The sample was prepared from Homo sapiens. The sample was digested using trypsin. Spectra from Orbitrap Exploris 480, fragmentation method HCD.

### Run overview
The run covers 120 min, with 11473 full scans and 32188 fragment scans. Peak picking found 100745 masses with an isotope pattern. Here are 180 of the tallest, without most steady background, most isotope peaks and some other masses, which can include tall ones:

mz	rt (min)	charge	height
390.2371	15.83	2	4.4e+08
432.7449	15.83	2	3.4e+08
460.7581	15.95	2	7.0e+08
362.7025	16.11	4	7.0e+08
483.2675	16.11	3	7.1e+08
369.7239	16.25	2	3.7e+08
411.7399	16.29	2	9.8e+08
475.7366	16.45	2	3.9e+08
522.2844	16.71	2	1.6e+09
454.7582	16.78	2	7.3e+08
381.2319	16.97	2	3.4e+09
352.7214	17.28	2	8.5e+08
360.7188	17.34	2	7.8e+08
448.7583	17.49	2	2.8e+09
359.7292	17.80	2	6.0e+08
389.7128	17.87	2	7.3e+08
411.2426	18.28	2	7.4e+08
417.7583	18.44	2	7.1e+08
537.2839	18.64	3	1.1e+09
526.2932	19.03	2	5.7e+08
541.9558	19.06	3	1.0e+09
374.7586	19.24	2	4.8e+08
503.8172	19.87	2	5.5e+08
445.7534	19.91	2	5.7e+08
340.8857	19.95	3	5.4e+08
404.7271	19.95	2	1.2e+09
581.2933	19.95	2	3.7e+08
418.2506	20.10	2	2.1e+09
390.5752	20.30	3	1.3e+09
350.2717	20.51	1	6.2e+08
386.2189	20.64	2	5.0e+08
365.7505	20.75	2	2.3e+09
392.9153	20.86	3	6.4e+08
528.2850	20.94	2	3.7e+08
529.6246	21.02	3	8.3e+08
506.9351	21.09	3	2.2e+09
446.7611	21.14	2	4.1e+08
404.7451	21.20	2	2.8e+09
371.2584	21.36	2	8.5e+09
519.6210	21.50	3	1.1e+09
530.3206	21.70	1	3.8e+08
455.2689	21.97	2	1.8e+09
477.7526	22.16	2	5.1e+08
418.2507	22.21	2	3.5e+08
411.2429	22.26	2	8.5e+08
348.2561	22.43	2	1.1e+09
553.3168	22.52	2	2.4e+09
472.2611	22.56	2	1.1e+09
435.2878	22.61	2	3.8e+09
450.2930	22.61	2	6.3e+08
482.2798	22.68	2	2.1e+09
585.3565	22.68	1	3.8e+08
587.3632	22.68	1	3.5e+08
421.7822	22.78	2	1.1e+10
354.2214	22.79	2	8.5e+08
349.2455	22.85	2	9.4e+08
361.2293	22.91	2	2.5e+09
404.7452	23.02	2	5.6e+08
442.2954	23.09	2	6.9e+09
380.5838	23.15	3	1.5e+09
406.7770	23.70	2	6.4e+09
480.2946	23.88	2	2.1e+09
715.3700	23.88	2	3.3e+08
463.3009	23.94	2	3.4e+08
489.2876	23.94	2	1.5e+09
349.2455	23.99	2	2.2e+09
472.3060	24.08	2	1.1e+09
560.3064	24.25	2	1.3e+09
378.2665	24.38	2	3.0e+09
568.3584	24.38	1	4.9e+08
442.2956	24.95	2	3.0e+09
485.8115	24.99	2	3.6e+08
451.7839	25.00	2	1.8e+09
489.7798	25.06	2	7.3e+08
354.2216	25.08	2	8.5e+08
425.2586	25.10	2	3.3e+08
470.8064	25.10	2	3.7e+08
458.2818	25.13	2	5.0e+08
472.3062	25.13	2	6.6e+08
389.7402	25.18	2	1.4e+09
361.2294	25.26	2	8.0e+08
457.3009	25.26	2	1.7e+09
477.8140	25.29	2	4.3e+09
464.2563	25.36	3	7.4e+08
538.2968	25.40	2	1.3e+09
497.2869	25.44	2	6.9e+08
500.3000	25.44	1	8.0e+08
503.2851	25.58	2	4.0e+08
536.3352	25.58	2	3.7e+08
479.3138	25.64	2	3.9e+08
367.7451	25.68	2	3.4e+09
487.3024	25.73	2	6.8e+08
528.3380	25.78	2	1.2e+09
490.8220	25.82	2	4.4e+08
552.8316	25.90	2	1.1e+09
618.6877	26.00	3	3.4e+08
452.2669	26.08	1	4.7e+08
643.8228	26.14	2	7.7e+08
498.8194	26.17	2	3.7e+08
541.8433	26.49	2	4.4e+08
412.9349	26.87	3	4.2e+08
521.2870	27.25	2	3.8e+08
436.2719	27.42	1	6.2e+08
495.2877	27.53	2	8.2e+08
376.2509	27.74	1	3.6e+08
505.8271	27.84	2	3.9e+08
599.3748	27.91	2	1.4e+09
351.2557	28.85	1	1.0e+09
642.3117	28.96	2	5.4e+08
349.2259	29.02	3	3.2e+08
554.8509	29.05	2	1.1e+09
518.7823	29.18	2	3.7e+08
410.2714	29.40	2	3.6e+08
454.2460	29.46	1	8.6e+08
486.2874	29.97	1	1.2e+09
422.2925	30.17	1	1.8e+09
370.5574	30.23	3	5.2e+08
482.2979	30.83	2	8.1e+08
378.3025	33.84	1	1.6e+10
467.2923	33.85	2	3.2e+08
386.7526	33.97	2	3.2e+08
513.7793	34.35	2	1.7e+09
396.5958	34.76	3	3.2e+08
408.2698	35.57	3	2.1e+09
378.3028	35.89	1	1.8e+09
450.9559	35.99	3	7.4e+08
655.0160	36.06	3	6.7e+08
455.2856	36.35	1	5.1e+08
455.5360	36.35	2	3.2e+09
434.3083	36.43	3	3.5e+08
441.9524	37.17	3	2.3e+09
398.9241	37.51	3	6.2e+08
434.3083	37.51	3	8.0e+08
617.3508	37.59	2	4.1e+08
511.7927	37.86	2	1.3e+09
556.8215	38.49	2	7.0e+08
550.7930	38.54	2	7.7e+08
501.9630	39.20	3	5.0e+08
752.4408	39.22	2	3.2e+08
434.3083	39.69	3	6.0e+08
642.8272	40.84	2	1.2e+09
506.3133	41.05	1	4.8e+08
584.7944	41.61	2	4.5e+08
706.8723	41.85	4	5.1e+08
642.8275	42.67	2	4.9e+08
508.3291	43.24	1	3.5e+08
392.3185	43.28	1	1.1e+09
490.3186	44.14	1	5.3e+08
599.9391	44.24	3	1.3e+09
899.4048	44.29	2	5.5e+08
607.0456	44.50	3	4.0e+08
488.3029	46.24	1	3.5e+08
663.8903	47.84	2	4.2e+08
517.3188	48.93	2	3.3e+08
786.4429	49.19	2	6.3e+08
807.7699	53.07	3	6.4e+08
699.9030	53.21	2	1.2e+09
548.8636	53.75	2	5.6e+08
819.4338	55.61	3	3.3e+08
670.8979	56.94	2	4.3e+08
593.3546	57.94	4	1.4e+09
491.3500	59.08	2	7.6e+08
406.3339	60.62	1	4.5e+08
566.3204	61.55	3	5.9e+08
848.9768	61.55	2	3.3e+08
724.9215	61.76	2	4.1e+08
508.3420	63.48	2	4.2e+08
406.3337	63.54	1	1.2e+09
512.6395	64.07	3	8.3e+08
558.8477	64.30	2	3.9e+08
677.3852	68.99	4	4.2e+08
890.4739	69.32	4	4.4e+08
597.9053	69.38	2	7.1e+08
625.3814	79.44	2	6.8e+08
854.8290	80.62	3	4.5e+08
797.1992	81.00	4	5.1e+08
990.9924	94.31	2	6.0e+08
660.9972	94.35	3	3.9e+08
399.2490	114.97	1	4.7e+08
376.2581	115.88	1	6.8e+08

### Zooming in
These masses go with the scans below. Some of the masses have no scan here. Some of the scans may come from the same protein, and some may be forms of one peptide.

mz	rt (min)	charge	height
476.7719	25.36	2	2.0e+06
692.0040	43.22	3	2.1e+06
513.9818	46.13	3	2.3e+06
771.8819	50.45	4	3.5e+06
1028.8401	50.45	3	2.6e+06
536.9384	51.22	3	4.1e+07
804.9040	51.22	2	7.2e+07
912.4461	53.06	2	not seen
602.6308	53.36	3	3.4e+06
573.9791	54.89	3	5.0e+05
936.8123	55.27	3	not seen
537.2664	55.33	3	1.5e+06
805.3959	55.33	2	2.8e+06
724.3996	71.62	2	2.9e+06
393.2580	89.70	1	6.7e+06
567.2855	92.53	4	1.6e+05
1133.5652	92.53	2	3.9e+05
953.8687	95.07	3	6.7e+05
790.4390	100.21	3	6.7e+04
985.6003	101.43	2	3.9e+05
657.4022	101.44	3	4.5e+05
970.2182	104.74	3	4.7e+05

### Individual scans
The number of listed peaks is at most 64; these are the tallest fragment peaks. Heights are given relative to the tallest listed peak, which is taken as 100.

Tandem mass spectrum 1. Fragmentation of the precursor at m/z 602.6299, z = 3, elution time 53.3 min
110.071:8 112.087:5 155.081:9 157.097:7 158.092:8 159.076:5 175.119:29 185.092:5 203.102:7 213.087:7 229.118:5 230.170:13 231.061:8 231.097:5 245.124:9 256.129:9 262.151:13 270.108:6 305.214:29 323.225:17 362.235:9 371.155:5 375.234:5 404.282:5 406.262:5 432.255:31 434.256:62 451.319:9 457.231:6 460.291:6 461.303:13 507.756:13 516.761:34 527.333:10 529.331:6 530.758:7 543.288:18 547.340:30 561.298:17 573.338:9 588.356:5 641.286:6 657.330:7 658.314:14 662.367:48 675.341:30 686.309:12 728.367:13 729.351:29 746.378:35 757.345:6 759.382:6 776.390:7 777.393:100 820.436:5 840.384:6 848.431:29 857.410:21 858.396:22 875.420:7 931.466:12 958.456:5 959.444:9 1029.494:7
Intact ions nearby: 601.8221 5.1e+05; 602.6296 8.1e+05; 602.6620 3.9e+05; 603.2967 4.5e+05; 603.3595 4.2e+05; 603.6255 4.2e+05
Candidate: [TMTpro]-ELDDAT[Dehydrated]EANEGLSR
Estimated confidence: 70%
Competing matches: [TMTpro]-ELDDATE[Dehydrated]ANEGLSR, probability 15%
The peaks do not settle the modification site.
Fragment matches, taking the likeliest candidate: 112.087 immonium R-NH3, 155.081 internal-AT[Dehydrated], 158.092 y1-NH3, 175.119 y1, 185.092 internal-T[Dehydrated]E-CO, 213.087 internal-T[Dehydrated]E, 229.118 internal-LD, 231.061 internal-DD, 245.124 y2-NH3, 262.151 y2, 270.108 internal-DAT[Dehydrated], 305.214 intact tag, 375.234 y3, 406.262 a1, 432.255 y4, 434.256 b1, 529.331 b2-H2O, 543.288 y5-H2O, 547.340 b2, 561.298 y5, 657.330 y6-H2O, 658.314 y6-NH3, 662.367 b3, 675.341 y6, 728.367 y7-H2O, 729.351 y7-NH3, 746.378 y7, 759.382 b4-H2O, 777.393 b4, 820.436 a5, 848.431 b5, 857.410 y8-H2O, 858.396 y8-NH3, 875.420 y8, 931.466 b6, 958.456 y9, 1029.494 y10

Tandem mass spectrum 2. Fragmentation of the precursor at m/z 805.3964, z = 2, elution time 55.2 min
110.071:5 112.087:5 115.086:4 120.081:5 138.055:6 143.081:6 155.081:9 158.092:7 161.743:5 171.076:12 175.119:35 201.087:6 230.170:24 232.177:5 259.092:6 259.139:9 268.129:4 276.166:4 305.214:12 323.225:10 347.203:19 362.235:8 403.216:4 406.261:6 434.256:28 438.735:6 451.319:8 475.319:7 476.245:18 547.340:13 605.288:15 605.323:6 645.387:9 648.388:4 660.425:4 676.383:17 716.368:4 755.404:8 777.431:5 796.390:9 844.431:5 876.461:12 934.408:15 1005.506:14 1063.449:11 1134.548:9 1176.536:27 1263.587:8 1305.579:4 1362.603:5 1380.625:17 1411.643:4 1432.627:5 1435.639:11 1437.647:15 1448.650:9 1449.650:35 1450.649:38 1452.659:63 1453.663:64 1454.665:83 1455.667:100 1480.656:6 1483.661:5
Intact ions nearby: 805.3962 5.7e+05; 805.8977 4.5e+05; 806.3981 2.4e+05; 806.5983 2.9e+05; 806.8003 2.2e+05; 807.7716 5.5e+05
Candidate: [TMTpro]-Q[Deamidated]LEEAEEEATR
Estimated confidence: 99%
Fragment matches: 112.087 immonium R-NH3, 158.092 y1-NH3, 175.119 y1, 259.139 y2-NH3, 276.166 y2, 305.214 intact tag, 347.203 y3, 406.261 a1, 434.256 b1, 476.245 y4, 547.340 b2, 605.288 y5, 648.388 a3, 676.383 b3, 796.390 precursor-H2O^2, 876.461 b5, 934.408 y8, 1005.506 b6, 1063.449 y9, 1134.548 b7, 1176.536 y10, 1263.587 b8

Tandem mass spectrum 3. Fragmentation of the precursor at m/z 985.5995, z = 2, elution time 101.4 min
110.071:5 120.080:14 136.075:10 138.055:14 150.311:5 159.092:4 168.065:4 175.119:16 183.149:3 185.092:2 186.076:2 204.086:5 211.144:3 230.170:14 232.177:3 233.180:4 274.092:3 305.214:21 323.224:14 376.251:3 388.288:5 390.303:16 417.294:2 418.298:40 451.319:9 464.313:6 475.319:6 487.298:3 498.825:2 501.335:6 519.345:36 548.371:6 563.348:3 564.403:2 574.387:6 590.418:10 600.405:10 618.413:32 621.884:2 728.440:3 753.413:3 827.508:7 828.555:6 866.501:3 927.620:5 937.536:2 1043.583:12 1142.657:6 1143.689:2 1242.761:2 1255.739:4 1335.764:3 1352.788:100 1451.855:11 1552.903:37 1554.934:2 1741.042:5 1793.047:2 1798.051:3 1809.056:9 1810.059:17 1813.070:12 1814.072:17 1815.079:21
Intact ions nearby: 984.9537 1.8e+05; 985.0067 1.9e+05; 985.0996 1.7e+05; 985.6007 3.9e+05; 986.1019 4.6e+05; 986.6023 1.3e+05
Candidate: [TMTpro]-ITVPLVSEVQIAQLR
Estimated confidence: 99%
Fragment matches: 175.119 y1, 183.149 internal-PL-CO, 211.144 internal-PL, 305.214 intact tag, 390.303 a1, 418.298 b1, 487.298 y4, 501.335 b2-H2O, 519.345 b2, 590.418 a3, 600.405 b3-H2O, 618.413 b3, 728.440 y6, 827.508 y7, 828.555 b5, 927.620 b6, 1043.583 y9, 1142.657 y10, 1143.689 b8, 1242.761 b9, 1255.739 y11, 1335.764 y12-NH3, 1352.788 y12, 1451.855 y13, 1552.903 y14, 1554.934 b12

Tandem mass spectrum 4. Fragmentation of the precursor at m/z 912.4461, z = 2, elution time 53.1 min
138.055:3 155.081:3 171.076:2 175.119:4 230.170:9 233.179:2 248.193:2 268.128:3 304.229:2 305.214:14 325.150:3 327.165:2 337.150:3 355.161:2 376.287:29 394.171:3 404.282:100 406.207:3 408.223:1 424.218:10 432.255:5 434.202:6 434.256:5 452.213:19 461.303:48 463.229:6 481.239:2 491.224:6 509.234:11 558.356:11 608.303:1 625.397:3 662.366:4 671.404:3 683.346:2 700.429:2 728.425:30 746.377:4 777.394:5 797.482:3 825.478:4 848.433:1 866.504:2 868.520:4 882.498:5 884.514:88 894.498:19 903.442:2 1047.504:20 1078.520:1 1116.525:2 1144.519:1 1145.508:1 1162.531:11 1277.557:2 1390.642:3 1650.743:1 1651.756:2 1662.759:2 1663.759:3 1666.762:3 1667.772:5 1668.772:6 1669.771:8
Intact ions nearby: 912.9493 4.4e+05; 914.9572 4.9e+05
Candidate: [TMTpro]-ELDDATEANEGLSR
Estimated confidence: 90%
Fragment matches: 175.119 y1, 305.214 intact tag, 432.255 y4, 434.256 b1, 662.366 b3, 746.377 y7, 777.394 b4, 848.433 b5, 903.442 precursor-H2O^2, 1047.504 y10, 1078.520 b7, 1144.519 y11-H2O, 1145.508 y11-NH3, 1162.531 y11, 1277.557 y12, 1390.642 y13

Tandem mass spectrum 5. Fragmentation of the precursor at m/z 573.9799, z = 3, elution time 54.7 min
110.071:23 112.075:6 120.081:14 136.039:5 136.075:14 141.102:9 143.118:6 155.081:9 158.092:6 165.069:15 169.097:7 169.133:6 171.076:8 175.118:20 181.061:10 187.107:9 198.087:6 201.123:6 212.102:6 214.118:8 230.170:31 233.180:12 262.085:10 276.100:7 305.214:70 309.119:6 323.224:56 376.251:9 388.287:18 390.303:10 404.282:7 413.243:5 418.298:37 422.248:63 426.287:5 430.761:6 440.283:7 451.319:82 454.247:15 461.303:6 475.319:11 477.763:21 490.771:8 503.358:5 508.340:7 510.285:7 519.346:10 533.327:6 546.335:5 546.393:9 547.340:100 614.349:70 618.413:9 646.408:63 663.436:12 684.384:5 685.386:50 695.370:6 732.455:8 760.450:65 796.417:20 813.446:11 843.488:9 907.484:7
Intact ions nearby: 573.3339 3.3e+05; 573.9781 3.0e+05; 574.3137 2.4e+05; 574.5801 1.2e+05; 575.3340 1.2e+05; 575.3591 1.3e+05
Candidate: [TMTpro]-LEVNM[Oxidation]QAM[Dioxidation]K[TMTpro]
Estimated confidence: 90%
Fragment matches: 214.118 internal-VN, 262.085 internal-NM[Oxidation], 276.100 internal-M[Oxidation]Q, 305.214 intact tag, 390.303 a1, 418.298 b1, 451.319 y1, 519.346 a2, 547.340 b2, 614.349 y2, 618.413 a3, 646.408 b3, 685.386 y3, 732.455 a4, 760.450 b4, 796.417 y4-NH3, 813.446 y4, 843.488 b5-CH4SO, 907.484 b5

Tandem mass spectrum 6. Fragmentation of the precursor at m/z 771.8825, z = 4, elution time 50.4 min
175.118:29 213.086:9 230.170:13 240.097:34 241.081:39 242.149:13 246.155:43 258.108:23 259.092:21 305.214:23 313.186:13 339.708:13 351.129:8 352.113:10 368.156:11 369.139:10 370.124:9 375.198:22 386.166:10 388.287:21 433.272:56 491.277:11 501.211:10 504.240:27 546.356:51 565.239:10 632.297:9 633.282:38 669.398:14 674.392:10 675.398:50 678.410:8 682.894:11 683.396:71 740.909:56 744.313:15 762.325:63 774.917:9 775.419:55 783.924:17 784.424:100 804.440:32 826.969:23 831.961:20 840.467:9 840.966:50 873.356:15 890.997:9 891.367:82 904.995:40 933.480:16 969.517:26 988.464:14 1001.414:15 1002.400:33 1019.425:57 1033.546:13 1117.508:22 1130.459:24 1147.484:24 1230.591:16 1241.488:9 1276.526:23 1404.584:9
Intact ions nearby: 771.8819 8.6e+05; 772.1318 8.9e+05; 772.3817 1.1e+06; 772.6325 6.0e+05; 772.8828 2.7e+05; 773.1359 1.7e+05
Candidate: [TMTpro]-QLEEEK[TMTpro]N[Deamidated]SLQEQQEEEEEAR
Estimated confidence: 99%
Fragment matches: 175.118 y1, 240.097 internal-QE-H2O, 241.081 internal-EE-H2O, 242.149 internal-LQ, 246.155 y2, 258.108 internal-QE, 259.092 internal-EE, 305.214 intact tag, 368.156 internal-QEQ-H2O, 375.198 y3, 386.166 internal-QEQ, 433.272 b1, 501.211 y8-H2O^2, 504.240 y4, 546.356 b2, 565.239 y9-H2O^2, 633.282 y5, 674.392 b6-H2O^2, 675.398 b3, 683.396 b6^2, 740.909 b7^2, 744.313 y6-H2O, 762.325 y6, 775.419 b8-H2O^2, 784.424 b8^2, 804.440 b4, 831.961 b9-H2O^2, 840.966 b9^2, 873.356 y7-H2O, 891.367 y7, 904.995 b10^2, 933.480 b5, 969.517 b11^2, 1001.414 y8-H2O, 1002.400 y8-NH3, 1019.425 y8, 1033.546 b12^2, 1130.459 y9-NH3, 1147.484 y9, 1276.526 y10, 1404.584 y11

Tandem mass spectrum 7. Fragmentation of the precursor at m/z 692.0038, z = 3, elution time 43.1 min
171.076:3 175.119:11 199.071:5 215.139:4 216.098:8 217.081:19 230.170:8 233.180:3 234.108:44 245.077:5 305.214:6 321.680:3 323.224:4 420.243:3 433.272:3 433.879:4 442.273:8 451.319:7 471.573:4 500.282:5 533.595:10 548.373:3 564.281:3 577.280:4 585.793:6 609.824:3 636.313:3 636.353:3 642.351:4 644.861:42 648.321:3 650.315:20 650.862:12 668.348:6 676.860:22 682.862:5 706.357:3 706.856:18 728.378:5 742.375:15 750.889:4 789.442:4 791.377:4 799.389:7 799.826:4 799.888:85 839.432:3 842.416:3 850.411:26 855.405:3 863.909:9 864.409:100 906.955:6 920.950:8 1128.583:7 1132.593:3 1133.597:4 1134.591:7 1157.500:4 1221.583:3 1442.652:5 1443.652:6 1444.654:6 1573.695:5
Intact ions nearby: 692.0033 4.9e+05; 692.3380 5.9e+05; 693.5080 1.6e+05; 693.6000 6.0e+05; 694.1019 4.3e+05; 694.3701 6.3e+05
Candidate: [TMTpro]-HAEQERDELADEITN
Estimated confidence: 99%
Fragment matches: 215.139 internal-IT, 216.098 y2-H2O, 217.081 y2-NH3, 234.108 y2, 245.077 internal-DE, 305.214 intact tag, 321.680 b3^2, 442.273 b1, 577.280 b7-NH3^2, 585.793 b7^2, 642.351 b3, 650.315 b8^2, 706.856 b9^2, 742.375 b10^2, 791.377 b11-NH3^2, 799.888 b11^2, 855.405 b12-H2O^2, 864.409 b12^2, 920.950 b13^2

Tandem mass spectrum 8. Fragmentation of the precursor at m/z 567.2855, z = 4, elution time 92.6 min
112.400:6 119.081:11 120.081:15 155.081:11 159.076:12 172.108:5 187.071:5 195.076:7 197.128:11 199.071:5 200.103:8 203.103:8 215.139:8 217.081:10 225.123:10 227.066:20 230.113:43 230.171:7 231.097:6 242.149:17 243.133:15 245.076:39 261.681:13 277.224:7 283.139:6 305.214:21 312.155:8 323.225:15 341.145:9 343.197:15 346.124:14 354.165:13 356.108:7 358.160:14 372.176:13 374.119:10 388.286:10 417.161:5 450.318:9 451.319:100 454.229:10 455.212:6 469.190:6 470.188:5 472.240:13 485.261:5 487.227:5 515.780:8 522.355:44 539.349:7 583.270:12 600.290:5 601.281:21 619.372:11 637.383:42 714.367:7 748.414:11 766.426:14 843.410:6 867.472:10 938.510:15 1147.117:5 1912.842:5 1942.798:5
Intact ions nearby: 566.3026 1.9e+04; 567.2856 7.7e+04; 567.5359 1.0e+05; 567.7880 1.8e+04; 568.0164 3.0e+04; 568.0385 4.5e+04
Candidate: TQLEELEDELQATEDAK[TMTpro]
Estimated confidence: 99%
Fragment matches: 159.076 internal-DA-CO, 172.108 internal-QA-CO, 187.071 internal-DA, 200.103 internal-QA, 203.103 internal-TE-CO, 215.139 internal-LE-CO, 217.081 internal-ED-CO, 225.123 internal-LE-H2O, 227.066 internal-ED-H2O, 230.113 b2, 231.097 internal-TE, 242.149 internal-QL, 243.133 internal-LE, 245.076 internal-ED, 261.681 y2^2, 305.214 intact tag, 343.197 b3, 346.124 internal-TED, 354.165 internal-LEE-H2O, 356.108 internal-EDE-H2O, 358.160 internal-LED, 372.176 internal-LEE, 374.119 internal-EDE, 417.161 internal-ATED, 451.319 y1, 454.229 b4-H2O, 455.212 b4-NH3, 472.240 b4, 485.261 internal-LEEL, 522.355 y2, 583.270 b5-H2O, 601.281 b5, 619.372 y3-H2O, 637.383 y3, 714.367 b6, 748.414 y4-H2O, 766.426 y4, 843.410 b7, 867.472 y5, 938.510 y6

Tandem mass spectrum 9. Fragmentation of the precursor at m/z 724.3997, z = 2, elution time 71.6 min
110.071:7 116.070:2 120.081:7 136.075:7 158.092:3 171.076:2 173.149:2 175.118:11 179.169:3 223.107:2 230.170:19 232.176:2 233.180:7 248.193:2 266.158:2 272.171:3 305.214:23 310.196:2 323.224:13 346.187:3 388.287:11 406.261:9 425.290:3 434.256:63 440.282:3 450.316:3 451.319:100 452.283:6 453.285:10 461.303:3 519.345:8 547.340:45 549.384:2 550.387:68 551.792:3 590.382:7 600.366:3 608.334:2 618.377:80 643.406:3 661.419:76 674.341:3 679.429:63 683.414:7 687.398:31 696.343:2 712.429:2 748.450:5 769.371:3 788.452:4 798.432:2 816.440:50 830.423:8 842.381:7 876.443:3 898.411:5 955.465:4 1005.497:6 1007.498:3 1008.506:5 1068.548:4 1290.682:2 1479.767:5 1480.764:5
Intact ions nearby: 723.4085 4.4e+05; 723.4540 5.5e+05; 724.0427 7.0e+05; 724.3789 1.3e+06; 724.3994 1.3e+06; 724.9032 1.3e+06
Candidate: [TMTpro]-ELAC[Trioxidation]EVK[TMTpro]
Estimated confidence: 90%
Fragment matches: 305.214 intact tag, 406.261 a1, 434.256 b1, 451.319 y1, 519.345 a2, 547.340 b2, 550.387 y2, 590.382 a3, 600.366 b3-H2O, 618.377 b3, 661.419 y3-H2O, 679.429 y3, 769.371 b4, 830.423 y4, 898.411 b5

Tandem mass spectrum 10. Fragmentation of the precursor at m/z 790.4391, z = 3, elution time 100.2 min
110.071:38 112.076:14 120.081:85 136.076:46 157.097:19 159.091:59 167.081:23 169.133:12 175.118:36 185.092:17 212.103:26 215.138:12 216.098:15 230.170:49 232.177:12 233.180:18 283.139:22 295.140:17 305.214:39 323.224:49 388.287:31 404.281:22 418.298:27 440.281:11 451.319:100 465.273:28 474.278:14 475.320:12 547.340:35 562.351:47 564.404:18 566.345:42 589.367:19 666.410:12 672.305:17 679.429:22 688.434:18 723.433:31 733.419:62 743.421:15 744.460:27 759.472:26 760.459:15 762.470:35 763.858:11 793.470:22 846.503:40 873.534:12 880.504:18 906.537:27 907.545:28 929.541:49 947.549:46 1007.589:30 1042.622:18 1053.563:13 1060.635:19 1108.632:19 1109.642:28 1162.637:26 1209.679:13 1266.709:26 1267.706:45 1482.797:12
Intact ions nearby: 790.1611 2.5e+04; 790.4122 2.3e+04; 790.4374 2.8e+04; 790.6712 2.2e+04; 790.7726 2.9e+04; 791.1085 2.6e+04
Candidate: [TMTpro]-LEWLTLM[Oxidation]PNASNLDK[TMTpro]
Estimated confidence: 99%
Fragment matches: 159.091 immonium W, 283.139 internal-PNA, 305.214 intact tag, 418.298 b1, 451.319 y1, 547.340 b2, 566.345 y2, 679.429 y3, 733.419 b3, 793.470 y4, 846.503 b4, 880.504 y5, 929.541 b5-H2O, 947.549 b5, 1042.622 b6-H2O, 1060.635 b6, 1162.637 y8

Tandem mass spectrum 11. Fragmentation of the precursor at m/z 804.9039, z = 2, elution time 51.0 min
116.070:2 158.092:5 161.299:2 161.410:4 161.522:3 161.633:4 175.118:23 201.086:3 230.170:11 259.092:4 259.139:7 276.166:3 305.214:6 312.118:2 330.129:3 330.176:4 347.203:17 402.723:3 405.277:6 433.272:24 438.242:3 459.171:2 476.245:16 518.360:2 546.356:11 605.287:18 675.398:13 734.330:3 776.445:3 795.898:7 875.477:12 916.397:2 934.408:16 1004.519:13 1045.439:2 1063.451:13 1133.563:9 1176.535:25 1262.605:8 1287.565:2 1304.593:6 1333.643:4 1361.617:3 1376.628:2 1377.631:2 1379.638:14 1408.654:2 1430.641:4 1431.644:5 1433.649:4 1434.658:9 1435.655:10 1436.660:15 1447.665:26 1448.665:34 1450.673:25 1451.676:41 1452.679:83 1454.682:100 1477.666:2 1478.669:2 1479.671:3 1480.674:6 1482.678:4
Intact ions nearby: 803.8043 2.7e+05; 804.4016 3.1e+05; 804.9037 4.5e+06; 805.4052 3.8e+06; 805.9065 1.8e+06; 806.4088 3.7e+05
Relative to scan 2, this peptide measures about 0.98 Da lighter. The peaks in common include that scan's y1, y2, y3, y4, y5, y8, y9 and y10. Moved by the same mass: that scan's b1 to 433.272, b2 to 546.356, b3 to 675.398, b5 to 875.477, b6 to 1004.519.
Candidate: [TMTpro]-QLEEAEEEATR
Estimated confidence: 99%
Fragment matches: 158.092 y1-NH3, 175.118 y1, 259.139 y2-NH3, 276.166 y2, 305.214 intact tag, 312.118 internal-EEA-H2O, 330.129 internal-EEA, 330.176 y3-NH3, 347.203 y3, 405.277 a1, 433.272 b1, 459.171 internal-EEAE, 476.245 y4, 518.360 a2, 546.356 b2, 605.287 y5, 675.398 b3, 734.330 y6, 795.898 precursor-H2O^2, 875.477 b5, 916.397 y8-H2O, 934.408 y8, 1004.519 b6, 1045.439 y9-H2O, 1063.451 y9, 1133.563 b7, 1176.535 y10, 1262.605 b8, 1333.643 b9

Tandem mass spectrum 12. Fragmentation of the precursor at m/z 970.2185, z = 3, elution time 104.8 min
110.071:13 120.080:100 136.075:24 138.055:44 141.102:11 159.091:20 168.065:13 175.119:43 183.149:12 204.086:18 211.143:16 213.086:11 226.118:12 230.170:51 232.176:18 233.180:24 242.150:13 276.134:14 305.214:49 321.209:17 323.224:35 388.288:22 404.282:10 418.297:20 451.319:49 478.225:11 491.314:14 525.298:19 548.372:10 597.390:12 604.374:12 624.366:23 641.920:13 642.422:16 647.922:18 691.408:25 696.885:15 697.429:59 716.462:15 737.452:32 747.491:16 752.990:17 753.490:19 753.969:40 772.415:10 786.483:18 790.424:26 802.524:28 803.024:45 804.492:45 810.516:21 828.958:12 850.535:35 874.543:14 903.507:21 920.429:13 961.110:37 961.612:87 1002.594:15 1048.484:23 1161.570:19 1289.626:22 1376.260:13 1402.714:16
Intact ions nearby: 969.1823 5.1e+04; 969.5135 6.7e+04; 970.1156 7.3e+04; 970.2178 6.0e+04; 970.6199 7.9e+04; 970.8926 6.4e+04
Candidate: [TMTpro]-LK[TMTpro]SLE[Methyl]AEILQLQEELASSER
Estimated confidence: 80%
Competing matches: none of these, probability 20%
Fragment matches: 175.119 y1, 305.214 intact tag, 418.297 b1, 478.225 y4, 597.390 b5^2, 697.429 b7^2, 753.969 b8^2, 810.516 b9^2, 874.543 b10^2, 920.429 y8, 1048.484 y9, 1161.570 y10, 1289.626 y11, 1402.714 y12

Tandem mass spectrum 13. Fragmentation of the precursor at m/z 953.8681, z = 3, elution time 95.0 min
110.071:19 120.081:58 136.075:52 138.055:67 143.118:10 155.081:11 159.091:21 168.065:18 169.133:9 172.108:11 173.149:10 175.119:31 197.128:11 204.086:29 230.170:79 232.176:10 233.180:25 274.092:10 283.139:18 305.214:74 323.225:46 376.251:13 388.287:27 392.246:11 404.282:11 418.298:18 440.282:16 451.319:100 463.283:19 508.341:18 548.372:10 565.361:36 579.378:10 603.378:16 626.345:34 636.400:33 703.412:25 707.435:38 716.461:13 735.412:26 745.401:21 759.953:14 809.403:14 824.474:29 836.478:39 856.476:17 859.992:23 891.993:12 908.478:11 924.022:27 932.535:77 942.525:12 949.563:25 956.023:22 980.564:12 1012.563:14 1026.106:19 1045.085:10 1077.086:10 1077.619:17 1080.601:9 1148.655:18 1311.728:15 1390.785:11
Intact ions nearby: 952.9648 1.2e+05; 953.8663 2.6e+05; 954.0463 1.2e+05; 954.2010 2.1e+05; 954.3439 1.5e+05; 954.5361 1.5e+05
Candidate: [TMTpro]-M[Oxidation]EIDLK[TMTpro]DLEAQIEAANK[TMTpro]
Estimated confidence: 99%
Fragment matches: 305.214 intact tag, 451.319 y1, 565.361 y2, 636.400 y3, 707.435 y4, 735.412 b7^2, 745.401 b4-CH4SO, 809.403 b4, 836.478 y5, 856.476 b9^2, 891.993 b10^2, 932.535 y6-NH3, 949.563 y6, 956.023 b11^2, 1012.563 b12^2, 1026.106 y13^2, 1077.086 b13^2, 1077.619 y7, 1148.655 y8, 1390.785 y10

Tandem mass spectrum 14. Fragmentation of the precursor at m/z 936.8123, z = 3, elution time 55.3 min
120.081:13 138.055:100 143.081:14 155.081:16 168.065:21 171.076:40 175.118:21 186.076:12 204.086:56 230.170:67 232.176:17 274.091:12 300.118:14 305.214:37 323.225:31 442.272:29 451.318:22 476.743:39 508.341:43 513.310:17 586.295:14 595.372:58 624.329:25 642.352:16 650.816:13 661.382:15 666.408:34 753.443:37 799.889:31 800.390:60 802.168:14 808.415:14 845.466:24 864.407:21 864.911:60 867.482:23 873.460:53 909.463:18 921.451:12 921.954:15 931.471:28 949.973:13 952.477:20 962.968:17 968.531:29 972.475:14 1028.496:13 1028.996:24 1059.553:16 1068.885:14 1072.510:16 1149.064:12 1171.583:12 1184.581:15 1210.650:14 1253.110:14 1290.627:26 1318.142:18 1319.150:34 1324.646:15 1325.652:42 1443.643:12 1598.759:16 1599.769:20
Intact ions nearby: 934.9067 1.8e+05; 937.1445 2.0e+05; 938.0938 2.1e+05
Compared with scan 7, the neutral mass is about 734.43 Da heavier. Recurring here: that scan's b1, b3, b11^2 and b12^2. Moved by the same mass: scan 7's y2 to 968.531 (y7 here).
Candidate: [TMTpro]-HAEQERDELADEITNSASGK[TMTpro]
Estimated confidence: 99%
Fragment matches: 305.214 intact tag, 442.272 b1, 451.318 y1, 508.341 y2, 513.310 b2, 595.372 y3, 642.352 b3, 666.408 y4, 753.443 y5, 799.889 b11^2, 864.407 b12^2, 867.482 y6, 962.968 b14-NH3^2, 968.531 y7, 1028.496 b15^2, 1028.996 b15^2+i, 1210.650 y9, 1598.759 b11, 1599.769 b11+i

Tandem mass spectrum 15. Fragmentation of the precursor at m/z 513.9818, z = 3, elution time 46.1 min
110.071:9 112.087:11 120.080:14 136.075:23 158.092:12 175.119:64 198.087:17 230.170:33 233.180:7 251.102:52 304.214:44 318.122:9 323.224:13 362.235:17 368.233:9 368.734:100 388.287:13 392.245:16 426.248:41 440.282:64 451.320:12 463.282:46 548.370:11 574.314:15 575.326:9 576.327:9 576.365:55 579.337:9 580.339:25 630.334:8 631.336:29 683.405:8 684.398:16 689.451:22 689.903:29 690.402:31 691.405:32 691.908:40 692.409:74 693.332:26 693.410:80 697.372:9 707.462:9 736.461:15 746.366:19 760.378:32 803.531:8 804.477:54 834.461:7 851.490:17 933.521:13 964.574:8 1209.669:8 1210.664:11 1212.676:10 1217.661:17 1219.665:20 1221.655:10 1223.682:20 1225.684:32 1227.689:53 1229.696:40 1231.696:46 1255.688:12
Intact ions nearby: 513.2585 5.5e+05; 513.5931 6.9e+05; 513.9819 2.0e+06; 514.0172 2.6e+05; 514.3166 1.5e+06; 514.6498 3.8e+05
Candidate: [TMTpro]-SALLDEK[TMTpro]R
Estimated confidence: 99%
Fragment matches: 112.087 immonium R-NH3, 158.092 y1-NH3, 175.119 y1, 304.214 y2^2, 368.734 y3^2, 392.245 b1, 426.248 y4^2, 463.282 b2, 548.370 a3, 576.365 b3, 689.451 b4, 736.461 y3, 804.477 b5, 834.461 y4-NH3, 851.490 y4, 933.521 b6, 964.574 y5

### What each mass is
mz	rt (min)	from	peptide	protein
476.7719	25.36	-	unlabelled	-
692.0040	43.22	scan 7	[TMTpro]-HAEQERDELADEITN	MYH10
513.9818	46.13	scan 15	[TMTpro]-SALLDEK[TMTpro]R	MYH10
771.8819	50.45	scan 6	[TMTpro]-QLEEEK[TMTpro]N[Deamidated]SLQEQQEEEEEAR	MYH10
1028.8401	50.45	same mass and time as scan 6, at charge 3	[TMTpro]-QLEEEK[TMTpro]N[Deamidated]SLQEQQEEEEEAR	MYH10
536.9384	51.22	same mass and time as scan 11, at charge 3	[TMTpro]-QLEEAEEEATR	MYH10
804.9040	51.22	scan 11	[TMTpro]-QLEEAEEEATR	MYH10
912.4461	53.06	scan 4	[TMTpro]-ELDDATEANEGLSR	MYH10
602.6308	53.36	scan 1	[TMTpro]-ELDDAT[Dehydrated]EANEGLSR (site uncertain)	MYH10
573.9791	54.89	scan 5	[TMTpro]-LEVNM[Oxidation]QAM[Dioxidation]K[TMTpro]	MYH10
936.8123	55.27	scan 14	[TMTpro]-HAEQERDELADEITNSASGK[TMTpro]	MYH10
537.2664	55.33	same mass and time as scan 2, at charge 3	[TMTpro]-Q[Deamidated]LEEAEEEATR	MYH10
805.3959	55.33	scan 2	[TMTpro]-Q[Deamidated]LEEAEEEATR	MYH10
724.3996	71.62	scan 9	[TMTpro]-ELAC[Trioxidation]EVK[TMTpro]	MYH10
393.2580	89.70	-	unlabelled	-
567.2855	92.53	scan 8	TQLEELEDELQATEDAK[TMTpro]	MYH10 (or a close relative)
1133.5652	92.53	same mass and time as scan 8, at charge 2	TQLEELEDELQATEDAK[TMTpro]	MYH10 (or a close relative)
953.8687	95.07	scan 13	[TMTpro]-M[Oxidation]EIDLK[TMTpro]DLEAQIEAANK[TMTpro]	MYH10
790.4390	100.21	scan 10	[TMTpro]-LEWLTLM[Oxidation]PNASNLDK[TMTpro]	ESYT2
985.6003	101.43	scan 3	[TMTpro]-ITVPLVSEVQIAQLR	ESYT2
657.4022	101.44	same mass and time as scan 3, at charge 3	[TMTpro]-ITVPLVSEVQIAQLR	ESYT2
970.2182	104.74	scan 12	[TMTpro]-LK[TMTpro]SLE[Methyl]AEILQLQEELASSER (uncertain)	MYH10, if the peptide is right

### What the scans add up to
- Scans 1, 2, 4, 5, 6, 7, 8, 9, 11, 13, 14 and 15: 10 peptides of Myosin-10 (MYH10, P35580). These scans cover residues 1235-1241, 1340-1359, 1546-1562, 1565-1573, 1622-1638, 1705-1732, 1885-1895 and 1906-1919 of its 1976 residues. 1 of the peptides could also come from a close relative. Scan 12 may belong here too.
- Scans 3 and 10: 2 peptides of Extended synaptotagmin-2 (ESYT2, A0FGR8). These scans cover residues 365-379 and 503-517 of its 921 residues.